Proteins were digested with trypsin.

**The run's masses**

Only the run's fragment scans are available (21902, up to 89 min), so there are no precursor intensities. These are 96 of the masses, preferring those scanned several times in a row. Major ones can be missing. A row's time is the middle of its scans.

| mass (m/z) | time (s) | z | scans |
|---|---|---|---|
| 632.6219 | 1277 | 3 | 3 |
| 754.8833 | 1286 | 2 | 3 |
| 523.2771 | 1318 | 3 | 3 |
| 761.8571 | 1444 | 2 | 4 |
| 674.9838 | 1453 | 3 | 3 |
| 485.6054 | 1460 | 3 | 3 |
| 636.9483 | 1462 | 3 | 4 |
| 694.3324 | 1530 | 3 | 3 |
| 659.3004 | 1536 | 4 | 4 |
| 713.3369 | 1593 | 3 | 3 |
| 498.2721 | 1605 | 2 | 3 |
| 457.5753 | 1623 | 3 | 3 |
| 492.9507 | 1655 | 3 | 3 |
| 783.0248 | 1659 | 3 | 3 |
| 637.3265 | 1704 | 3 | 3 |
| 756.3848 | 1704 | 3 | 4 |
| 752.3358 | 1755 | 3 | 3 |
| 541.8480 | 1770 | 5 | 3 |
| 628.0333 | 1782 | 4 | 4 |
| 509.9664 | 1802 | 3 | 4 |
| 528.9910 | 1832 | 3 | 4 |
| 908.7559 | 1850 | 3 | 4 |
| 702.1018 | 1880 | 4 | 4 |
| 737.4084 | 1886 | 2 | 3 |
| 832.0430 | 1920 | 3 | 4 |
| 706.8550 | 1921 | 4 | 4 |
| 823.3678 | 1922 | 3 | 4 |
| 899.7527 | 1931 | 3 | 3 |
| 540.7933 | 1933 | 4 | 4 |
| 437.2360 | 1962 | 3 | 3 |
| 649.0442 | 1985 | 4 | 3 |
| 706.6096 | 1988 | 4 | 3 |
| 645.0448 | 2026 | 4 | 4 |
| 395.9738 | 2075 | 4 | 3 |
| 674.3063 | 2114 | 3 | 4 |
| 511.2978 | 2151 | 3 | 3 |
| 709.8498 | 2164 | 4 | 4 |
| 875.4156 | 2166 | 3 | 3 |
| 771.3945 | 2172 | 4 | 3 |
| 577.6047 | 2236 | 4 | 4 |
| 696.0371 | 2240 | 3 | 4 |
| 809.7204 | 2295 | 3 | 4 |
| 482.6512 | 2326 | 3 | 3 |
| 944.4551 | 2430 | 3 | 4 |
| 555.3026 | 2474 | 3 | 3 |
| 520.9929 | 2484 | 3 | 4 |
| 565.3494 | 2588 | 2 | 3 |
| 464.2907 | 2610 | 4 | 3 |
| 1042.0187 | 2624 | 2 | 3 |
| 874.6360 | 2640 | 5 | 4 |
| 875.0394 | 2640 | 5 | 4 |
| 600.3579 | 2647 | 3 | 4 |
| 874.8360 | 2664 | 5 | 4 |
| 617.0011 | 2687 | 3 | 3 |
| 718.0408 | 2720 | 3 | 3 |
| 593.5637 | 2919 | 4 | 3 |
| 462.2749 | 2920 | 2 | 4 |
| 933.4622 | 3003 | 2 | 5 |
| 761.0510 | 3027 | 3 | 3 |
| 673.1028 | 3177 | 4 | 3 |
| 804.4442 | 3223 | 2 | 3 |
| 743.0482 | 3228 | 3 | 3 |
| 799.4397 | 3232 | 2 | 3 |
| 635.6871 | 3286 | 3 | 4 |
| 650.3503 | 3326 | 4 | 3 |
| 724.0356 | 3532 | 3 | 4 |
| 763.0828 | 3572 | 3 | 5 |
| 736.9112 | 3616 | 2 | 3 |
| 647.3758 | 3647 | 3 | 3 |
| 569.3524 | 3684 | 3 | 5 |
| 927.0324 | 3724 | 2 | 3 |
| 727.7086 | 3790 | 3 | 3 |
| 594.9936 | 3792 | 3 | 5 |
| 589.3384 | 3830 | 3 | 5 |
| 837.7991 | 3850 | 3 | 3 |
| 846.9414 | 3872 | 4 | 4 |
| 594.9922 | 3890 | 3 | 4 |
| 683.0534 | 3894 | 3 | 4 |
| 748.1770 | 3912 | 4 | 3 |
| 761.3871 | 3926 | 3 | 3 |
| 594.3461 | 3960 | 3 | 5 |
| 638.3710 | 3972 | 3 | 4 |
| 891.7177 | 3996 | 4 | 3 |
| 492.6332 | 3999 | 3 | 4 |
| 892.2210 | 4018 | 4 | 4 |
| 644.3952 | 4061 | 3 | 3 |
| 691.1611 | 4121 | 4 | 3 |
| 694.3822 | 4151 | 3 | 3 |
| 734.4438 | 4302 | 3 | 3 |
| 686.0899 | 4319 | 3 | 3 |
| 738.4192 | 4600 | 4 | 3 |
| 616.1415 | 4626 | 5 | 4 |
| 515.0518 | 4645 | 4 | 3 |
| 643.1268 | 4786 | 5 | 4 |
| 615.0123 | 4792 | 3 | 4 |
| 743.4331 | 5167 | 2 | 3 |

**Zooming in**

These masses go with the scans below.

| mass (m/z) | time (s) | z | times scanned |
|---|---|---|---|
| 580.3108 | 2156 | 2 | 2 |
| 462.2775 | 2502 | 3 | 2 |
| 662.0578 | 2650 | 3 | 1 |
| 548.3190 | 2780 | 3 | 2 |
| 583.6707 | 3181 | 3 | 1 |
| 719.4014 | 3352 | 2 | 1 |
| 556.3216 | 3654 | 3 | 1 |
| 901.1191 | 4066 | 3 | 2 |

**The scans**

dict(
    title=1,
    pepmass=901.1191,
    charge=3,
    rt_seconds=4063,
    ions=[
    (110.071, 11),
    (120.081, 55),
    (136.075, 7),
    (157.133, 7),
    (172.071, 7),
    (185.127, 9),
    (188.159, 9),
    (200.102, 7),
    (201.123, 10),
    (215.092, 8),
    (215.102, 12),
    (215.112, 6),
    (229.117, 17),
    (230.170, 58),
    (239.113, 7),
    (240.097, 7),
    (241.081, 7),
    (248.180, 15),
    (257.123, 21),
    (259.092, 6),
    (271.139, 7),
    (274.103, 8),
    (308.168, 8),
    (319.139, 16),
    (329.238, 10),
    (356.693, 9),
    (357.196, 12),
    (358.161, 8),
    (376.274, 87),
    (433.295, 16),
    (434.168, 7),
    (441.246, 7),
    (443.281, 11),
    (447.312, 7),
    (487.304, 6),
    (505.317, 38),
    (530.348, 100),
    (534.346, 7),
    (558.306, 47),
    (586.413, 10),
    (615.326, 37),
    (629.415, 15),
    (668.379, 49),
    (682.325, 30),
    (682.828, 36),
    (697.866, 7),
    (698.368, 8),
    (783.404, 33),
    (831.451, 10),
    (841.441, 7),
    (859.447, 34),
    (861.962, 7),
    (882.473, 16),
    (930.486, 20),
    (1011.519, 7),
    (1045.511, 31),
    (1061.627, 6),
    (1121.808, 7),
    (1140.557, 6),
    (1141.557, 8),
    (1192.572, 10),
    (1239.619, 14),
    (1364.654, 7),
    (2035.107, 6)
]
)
Proposed sequence: [TMT6plex]-VNDGPFADFNGVVEEVDYEK[TMT6plex], secure, 99%
Peak annotations:
immonium F 120.081
immonium Y 136.075
NG internal 172.071
VE-CO internal 201.123
VD internal 215.102
VE internal 229.117
tag ion 230.170
EE-H2O internal 241.081
EE internal 259.092
NGV internal 271.139
FNG internal 319.139
b1 329.238
VEE internal 358.161
y1 376.274
DFNG internal 434.168
b2 443.281
y2-H2O 487.304
y2 505.317
b3 558.306
b4 615.326
y3 668.379
y10++ 698.368
y4 783.404
a6 831.451
b6-H2O 841.441
b6 859.447
y5 882.473
b7 930.486
y6 1011.519
b8 1045.511
y7 1140.557
y7 M+1 1141.557
b9 1192.572
y8 1239.619

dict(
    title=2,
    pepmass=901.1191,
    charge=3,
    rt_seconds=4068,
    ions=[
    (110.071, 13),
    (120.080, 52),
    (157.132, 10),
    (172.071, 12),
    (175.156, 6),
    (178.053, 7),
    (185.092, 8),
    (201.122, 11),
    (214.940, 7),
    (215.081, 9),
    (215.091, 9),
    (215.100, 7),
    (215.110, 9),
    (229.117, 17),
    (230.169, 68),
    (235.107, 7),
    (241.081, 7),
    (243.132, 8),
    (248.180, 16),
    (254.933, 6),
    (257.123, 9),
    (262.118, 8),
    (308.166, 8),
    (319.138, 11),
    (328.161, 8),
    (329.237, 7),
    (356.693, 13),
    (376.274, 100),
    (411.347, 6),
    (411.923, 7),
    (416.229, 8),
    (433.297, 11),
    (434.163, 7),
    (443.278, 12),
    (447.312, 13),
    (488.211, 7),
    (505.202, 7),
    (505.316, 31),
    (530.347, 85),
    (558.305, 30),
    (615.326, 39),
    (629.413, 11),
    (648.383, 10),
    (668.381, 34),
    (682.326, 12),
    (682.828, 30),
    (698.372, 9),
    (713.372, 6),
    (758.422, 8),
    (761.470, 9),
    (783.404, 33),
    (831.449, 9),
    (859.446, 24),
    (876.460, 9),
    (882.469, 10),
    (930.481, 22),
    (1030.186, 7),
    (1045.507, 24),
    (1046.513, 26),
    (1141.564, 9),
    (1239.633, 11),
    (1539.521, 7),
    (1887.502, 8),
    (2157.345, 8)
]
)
The same precursor as scan 1 and at about the same time. Recurring here: that scan's b7, b8, y1, y2, y3, y4, y5 and y8.
Proposed sequence: [TMT6plex]-VNDGPFADFNGVVEEVDYEK[TMT6plex], secure, 99%
Peak annotations:
immonium F 120.080
NG internal 172.071
VE-CO internal 201.122
VD internal 215.100
VE internal 229.117
tag ion 230.169
FN internal 262.118
FNG internal 319.138
b1 329.237
y1 376.274
DFNG internal 434.163
b2 443.278
y2 505.316
b3 558.305
b4 615.326
y3 668.381
y4 783.404
a6 831.449
b6 859.446
y5 882.469
b7 930.481
b8 1045.507
b8 M+1 1046.513
y8 1239.633

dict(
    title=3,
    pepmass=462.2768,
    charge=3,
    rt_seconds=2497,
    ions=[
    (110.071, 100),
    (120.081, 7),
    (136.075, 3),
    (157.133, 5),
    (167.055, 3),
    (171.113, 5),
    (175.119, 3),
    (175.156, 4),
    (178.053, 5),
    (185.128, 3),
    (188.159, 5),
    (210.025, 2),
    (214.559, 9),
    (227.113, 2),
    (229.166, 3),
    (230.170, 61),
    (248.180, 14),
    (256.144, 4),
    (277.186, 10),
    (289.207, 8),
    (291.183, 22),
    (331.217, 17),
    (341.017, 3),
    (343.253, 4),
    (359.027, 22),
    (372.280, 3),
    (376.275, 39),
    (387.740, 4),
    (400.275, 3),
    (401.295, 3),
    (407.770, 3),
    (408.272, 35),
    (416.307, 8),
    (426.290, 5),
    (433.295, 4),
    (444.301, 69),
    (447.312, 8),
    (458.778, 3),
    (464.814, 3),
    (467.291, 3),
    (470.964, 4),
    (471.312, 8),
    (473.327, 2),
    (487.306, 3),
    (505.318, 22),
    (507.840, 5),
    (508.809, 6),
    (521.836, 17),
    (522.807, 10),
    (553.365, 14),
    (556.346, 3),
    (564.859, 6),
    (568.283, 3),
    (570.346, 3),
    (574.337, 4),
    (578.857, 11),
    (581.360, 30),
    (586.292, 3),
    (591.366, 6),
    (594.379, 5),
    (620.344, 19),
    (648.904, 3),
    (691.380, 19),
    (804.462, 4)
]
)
Proposed sequence: [TMT6plex]-TLHLADEK[TMT6plex], secure, 99%
Peak annotations:
immonium H 110.071
LA-CO internal 157.133
LA internal 185.128
tag ion 230.170
b3++ 291.183
b1 331.217
y1 376.275
a2 416.307
b2-H2O 426.290
b2 444.301
y2-H2O 487.306
y2 505.318
a3 553.365
b3 581.360
y3 620.344
y4 691.380
y5 804.462

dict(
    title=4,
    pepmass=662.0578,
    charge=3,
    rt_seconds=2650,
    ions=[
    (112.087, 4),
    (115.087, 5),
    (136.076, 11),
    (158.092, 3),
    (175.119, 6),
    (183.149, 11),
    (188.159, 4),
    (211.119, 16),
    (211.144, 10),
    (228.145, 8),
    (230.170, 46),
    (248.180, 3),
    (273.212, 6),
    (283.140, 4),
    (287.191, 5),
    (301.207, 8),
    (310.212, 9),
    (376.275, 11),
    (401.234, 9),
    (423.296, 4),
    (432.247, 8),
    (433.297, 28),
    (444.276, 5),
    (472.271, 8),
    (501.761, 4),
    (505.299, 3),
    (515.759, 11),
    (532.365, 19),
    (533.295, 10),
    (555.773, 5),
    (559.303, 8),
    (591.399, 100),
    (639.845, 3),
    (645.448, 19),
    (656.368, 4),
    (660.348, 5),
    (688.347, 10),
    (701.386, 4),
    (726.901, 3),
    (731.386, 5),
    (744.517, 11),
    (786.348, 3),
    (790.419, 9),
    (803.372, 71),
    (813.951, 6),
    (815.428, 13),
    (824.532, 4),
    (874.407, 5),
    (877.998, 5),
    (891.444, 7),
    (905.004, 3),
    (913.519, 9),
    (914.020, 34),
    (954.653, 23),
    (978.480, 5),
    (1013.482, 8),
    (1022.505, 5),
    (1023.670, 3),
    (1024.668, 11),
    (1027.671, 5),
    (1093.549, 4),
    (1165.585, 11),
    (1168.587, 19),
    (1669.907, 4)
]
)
Proposed sequence: [TMT6plex]-GNASEDARPIVLVGK[TMT6plex], secure, 99%
Peak annotations:
immonium R-NH3 112.087
PI-CO internal 183.149
PI internal 211.144
AR internal 228.145
tag ion 230.170
b1 287.191
PIV internal 310.212
y1 376.275
b2 401.234
PIVL internal 423.296
y2 433.297
a3 444.276
b3 472.271
b8++ 515.759
y3 532.365
b9-NH3++ 555.773
b4 559.303
y9++ 591.399
y4 645.448
a5 660.348
b5 688.347
b12++ 726.901
y5 744.517
b6-NH3 786.348
b6 803.372
b7 874.407
y7 954.653
b8-NH3 1013.482

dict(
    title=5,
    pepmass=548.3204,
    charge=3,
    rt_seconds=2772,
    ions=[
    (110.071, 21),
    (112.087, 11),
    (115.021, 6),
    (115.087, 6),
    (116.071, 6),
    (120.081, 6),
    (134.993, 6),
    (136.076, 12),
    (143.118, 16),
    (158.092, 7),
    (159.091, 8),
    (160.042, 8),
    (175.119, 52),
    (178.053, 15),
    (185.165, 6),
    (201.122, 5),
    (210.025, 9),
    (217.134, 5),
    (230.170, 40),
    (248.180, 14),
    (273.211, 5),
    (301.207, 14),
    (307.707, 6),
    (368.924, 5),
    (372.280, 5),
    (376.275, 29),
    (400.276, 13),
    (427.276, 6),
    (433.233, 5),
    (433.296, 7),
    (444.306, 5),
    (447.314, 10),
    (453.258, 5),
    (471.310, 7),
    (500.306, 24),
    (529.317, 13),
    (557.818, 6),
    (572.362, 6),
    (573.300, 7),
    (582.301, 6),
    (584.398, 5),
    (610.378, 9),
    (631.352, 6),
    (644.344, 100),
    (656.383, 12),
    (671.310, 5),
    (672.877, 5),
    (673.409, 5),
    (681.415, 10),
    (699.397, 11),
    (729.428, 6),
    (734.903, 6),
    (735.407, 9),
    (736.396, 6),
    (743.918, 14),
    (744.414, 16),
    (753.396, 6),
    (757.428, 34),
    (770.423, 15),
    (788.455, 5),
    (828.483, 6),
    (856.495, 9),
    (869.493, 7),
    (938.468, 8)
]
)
Proposed sequence: [TMT6plex]-AVEDLVNTQIRR, secure, 99%
Peak annotations:
immonium R-NH3 112.087
y1-NH3 158.092
y1 175.119
tag ion 230.170
a1 273.211
b1 301.207
a2 372.280
b2 400.276
y3-NH3 427.276
y3 444.306
y8++ 500.306
b3 529.317
y9++ 557.818
y4 572.362
b4 644.344
y5-NH3 656.383
y5 673.409
b5 757.428
y6-NH3 770.423
b6 856.495
y7-NH3 869.493

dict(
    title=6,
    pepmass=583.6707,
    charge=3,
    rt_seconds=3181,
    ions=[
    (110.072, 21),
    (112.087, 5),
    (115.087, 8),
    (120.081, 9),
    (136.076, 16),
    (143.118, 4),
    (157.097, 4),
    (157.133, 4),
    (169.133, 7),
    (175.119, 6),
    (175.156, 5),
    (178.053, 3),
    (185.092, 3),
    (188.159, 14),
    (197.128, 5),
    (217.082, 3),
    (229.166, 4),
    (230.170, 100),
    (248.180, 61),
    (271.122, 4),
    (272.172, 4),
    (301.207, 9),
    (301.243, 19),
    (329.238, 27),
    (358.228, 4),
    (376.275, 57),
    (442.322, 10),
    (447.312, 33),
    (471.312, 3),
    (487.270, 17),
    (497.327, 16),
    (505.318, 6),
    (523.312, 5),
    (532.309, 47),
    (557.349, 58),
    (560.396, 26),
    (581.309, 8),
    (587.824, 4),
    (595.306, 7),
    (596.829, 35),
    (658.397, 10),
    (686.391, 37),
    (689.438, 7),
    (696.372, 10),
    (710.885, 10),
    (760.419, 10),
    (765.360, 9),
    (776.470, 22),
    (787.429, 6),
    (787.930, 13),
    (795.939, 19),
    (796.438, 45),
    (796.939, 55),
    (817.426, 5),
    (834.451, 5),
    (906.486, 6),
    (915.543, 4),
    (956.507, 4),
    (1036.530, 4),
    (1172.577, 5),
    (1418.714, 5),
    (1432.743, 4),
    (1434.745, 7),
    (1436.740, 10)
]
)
Proposed sequence: [TMT6plex]-VIDEMRSELAK[TMT6plex], secure, 99%
Peak annotations:
immonium R-NH3 112.087
SE internal 217.082
tag ion 230.170
a1 301.243
b1 329.238
y1 376.275
b2 442.322
y2 447.312
b6++ 487.270
y7++ 532.309
b3 557.349
y3 560.396
y8-H2O++ 587.824
b8++ 595.306
y8++ 596.829
a4 658.397
b4 686.391
y4 689.438
y10++ 710.885
y5 776.470
b5 817.426
y6-NH3 915.543
b6-NH3 956.507
b8-NH3 1172.577

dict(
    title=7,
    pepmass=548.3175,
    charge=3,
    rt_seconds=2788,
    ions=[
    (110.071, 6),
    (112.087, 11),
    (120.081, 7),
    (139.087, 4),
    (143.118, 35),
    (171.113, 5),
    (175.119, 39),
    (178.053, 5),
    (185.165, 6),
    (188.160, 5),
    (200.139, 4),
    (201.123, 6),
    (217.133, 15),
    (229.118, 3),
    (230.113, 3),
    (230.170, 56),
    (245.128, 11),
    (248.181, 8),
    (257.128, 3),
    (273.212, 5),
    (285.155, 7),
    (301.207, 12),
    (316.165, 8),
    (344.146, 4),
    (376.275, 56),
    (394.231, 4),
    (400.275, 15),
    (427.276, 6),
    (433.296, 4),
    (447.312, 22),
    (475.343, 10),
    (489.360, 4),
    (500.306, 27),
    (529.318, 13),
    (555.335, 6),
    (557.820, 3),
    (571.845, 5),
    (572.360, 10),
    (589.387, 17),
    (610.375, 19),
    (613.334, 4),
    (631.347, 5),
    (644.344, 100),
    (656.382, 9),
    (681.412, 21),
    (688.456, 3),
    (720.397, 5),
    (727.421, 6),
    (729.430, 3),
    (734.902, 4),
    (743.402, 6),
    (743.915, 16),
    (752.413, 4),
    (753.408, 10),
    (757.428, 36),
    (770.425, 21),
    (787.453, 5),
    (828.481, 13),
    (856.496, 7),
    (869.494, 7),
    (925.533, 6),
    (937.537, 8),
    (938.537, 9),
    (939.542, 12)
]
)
The same precursor as scan 5 and at about the same time. The peaks in common include that scan's b3, b4, b5, b6, y1, y4, y8++ and y9++.
Proposed sequence: [TMT6plex]-AVEDLVNTQIRR, secure, 99%
Peak annotations:
immonium R-NH3 112.087
y1 175.119
VE-CO internal 201.123
VE internal 229.118
TQ internal 230.113
tag ion 230.170
a1 273.212
b1 301.207
VED internal 344.146
y6++ 394.231
b2 400.275
y3-NH3 427.276
y8++ 500.306
b3 529.318
y4-NH3 555.335
y9++ 557.820
y4 572.360
y10-H2O++ 613.334
b4 644.344
y5-NH3 656.382
a5 729.430
b5 757.428
y6-NH3 770.425
y6 787.453
b6 856.496
y7-NH3 869.494

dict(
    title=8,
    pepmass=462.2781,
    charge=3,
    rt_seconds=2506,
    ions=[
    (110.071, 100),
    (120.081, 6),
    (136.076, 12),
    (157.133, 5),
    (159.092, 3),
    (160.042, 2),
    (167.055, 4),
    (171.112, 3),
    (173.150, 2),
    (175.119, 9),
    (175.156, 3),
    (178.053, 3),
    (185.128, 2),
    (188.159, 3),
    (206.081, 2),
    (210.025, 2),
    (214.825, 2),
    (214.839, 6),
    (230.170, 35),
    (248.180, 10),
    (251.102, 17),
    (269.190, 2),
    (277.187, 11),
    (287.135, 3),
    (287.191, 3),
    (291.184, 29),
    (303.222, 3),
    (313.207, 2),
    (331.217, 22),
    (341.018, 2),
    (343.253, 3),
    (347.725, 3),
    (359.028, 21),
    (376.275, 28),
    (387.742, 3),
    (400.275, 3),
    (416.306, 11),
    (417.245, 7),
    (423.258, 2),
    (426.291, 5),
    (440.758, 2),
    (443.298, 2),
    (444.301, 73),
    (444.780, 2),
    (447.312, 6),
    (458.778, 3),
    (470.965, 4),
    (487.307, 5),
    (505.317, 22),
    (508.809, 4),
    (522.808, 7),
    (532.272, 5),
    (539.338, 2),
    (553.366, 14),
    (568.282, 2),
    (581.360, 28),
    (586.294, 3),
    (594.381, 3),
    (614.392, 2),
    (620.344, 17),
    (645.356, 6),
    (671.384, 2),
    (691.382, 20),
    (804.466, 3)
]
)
The same precursor as scan 3 and at about the same time. Recurring here: that scan's b2, b3, b3++, y1, y2, y3, y4 and y5.
Proposed sequence: [TMT6plex]-TLHLADEK[TMT6plex], secure, 99%
Peak annotations:
immonium H 110.071
LA-CO internal 157.133
LA internal 185.128
tag ion 230.170
b3++ 291.184
a1 303.222
b1 331.217
b4++ 347.725
y1 376.275
a2 416.306
b2-H2O 426.291
b6++ 440.758
b2 444.301
y2-H2O 487.307
y2 505.317
a3 553.366
b3 581.360
y3 620.344
y4 691.382
y5 804.466

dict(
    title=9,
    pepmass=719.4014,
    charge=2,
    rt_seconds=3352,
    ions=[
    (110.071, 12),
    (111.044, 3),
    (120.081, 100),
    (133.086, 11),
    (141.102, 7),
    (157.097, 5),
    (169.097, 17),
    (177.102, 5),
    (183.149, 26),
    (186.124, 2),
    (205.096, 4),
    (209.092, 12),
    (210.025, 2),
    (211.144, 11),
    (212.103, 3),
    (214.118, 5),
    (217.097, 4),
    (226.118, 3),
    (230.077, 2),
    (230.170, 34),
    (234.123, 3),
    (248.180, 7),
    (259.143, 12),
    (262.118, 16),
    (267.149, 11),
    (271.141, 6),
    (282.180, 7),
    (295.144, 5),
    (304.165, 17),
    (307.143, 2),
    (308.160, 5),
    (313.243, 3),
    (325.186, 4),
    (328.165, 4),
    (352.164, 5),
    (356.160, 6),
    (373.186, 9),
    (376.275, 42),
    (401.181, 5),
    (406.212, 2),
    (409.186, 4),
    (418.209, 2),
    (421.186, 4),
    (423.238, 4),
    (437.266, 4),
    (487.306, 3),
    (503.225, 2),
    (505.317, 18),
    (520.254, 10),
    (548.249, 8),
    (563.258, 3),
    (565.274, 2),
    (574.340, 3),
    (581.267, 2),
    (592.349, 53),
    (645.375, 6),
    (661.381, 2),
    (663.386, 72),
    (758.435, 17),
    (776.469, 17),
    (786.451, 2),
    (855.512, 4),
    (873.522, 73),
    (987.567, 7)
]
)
Proposed sequence: VGFFNPIASEK[TMT6plex], secure, 99%
Peak annotations:
immonium F 120.081
b2 157.097
GF-CO internal 177.102
PI-CO internal 183.149
GF internal 205.096
PI internal 211.144
NP internal 212.103
tag ion 230.170
FN-CO internal 234.123
FN internal 262.118
FF-CO internal 267.149
PIA internal 282.180
FF internal 295.144
b3 304.165
NPI internal 325.186
GFF internal 352.164
y1 376.275
FFN internal 409.186
y6++ 437.266
y2-H2O 487.306
y2 505.317
b5-NH3 548.249
b5 565.274
y3-H2O 574.340
y3 592.349
y4-H2O 645.375
y4 663.386
y5 776.469
y6-H2O 855.512
y6 873.522
y7 987.567

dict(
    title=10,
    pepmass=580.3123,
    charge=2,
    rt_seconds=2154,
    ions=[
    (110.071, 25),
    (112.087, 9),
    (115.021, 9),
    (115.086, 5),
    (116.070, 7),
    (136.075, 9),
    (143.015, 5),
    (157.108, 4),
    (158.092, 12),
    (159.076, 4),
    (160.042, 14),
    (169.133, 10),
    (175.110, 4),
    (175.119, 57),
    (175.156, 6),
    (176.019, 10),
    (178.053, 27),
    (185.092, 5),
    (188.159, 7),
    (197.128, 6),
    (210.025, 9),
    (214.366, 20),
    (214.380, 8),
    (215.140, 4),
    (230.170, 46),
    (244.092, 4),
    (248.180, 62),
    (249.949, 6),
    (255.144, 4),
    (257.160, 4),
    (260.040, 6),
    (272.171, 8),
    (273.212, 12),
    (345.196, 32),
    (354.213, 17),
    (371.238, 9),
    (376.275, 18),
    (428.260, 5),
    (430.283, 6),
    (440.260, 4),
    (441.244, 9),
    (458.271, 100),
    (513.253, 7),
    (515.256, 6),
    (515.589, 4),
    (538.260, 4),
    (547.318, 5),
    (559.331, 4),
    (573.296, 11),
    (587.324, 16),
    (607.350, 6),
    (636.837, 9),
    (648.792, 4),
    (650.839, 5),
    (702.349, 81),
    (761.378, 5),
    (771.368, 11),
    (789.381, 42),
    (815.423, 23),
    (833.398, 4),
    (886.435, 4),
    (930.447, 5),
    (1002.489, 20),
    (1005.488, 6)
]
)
Proposed sequence: [TMT6plex]-DLEDSPVR, secure, 98%
Peak annotations:
immonium R-NH3 112.087
y1-H2O 157.108
y1-NH3 158.092
PV-CO internal 169.133
y1 175.119
SP internal 185.092
PV internal 197.128
tag ion 230.170
y2-NH3 257.160
b1 345.196
y3-NH3 354.213
y3 371.238
a2 430.283
y4-H2O 440.260
y4-NH3 441.244
y4 458.271
a3 559.331
y5 573.296
b3 587.324
b4 702.349
b5-H2O 771.368
b5 789.381
y7 815.423
b6 886.435

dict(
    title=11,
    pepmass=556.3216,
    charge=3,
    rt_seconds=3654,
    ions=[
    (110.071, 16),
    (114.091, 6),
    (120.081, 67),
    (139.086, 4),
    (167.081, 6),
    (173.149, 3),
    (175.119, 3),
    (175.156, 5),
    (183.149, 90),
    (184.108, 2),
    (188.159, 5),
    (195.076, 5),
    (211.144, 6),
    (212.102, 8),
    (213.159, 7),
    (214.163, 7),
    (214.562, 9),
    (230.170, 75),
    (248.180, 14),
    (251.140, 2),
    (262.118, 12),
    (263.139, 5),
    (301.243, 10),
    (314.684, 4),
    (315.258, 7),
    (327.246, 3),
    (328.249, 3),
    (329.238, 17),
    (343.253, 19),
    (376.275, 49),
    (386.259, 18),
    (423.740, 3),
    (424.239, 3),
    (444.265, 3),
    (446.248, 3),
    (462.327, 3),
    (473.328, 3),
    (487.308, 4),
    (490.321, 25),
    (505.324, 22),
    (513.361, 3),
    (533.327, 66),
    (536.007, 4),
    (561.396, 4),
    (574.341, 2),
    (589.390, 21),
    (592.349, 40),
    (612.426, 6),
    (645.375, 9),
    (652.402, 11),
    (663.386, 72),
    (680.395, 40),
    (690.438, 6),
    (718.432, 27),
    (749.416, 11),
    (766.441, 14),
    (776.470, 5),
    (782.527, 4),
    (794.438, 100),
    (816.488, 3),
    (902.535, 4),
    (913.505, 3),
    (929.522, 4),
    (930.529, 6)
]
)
Relative to scan 9, the neutral mass is about 229.15 Da heavier. Recurring here: scan 9's y1, y3, y4 and y5. Shifted by that mass: scan 9's b2 to 386.259, b3 to 533.327, b5 to 794.438.
Proposed sequence: [TMT6plex]-VGFFNPIASEK[TMT6plex], secure, 99%
Peak annotations:
immonium F 120.081
PI-CO internal 183.149
NP-CO internal 184.108
PI internal 211.144
NP internal 212.102
tag ion 230.170
FN internal 262.118
a1 301.243
b1 329.238
y1 376.275
b2 386.259
y2-H2O 487.308
b3 533.327
y3-H2O 574.341
y3 592.349
y4-H2O 645.375
a4 652.402
y4 663.386
b4 680.395
a5 766.441
y5 776.470
b5 794.438

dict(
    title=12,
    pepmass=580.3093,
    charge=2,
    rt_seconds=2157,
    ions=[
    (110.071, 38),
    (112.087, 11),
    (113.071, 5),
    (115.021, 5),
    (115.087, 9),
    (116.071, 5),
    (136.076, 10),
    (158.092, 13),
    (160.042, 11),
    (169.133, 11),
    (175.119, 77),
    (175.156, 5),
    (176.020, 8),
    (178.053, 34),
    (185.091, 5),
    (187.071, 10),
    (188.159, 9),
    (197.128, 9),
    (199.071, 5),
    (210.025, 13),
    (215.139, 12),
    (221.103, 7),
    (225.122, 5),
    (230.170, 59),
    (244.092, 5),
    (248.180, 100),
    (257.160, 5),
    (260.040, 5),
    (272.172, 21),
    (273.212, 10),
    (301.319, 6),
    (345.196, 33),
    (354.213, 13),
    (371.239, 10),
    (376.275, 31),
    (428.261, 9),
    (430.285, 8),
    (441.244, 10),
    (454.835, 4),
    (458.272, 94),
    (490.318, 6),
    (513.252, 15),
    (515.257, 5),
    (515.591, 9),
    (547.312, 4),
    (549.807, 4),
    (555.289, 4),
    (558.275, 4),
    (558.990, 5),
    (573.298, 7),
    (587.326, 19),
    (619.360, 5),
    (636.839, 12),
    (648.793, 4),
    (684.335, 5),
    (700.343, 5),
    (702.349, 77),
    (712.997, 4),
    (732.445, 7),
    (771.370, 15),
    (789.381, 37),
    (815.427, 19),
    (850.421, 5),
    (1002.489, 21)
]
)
The same precursor as scan 10 and at about the same time. The peaks in common include scan 10's b3, b4, b5, y1, y3, y4, y5 and y7.
Proposed sequence: [TMT6plex]-DLEDSPVR, secure, 98%
Peak annotations:
immonium R-NH3 112.087
y1-NH3 158.092
PV-CO internal 169.133
y1 175.119
SP internal 185.091
PV internal 197.128
tag ion 230.170
y2-NH3 257.160
b1 345.196
y3-NH3 354.213
y3 371.239
a2 430.285
y4-NH3 441.244
y4 458.272
y5-H2O 555.289
y5 573.298
b3 587.326
b4-H2O 684.335
b4 702.349
b5-H2O 771.370
b5 789.381
y7 815.427

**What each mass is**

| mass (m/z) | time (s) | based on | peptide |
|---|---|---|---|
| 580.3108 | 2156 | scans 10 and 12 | [TMT6plex]-DLEDSPVR |
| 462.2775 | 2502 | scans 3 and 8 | [TMT6plex]-TLHLADEK[TMT6plex] |
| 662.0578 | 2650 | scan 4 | [TMT6plex]-GNASEDARPIVLVGK[TMT6plex] |
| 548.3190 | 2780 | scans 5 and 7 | [TMT6plex]-AVEDLVNTQIRR |
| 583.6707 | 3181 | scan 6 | [TMT6plex]-VIDEMRSELAK[TMT6plex] |
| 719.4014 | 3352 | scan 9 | VGFFNPIASEK[TMT6plex] |
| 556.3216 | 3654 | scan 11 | [TMT6plex]-VGFFNPIASEK[TMT6plex] |
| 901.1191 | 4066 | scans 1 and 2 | [TMT6plex]-VNDGPFADFNGVVEEVDYEK[TMT6plex] |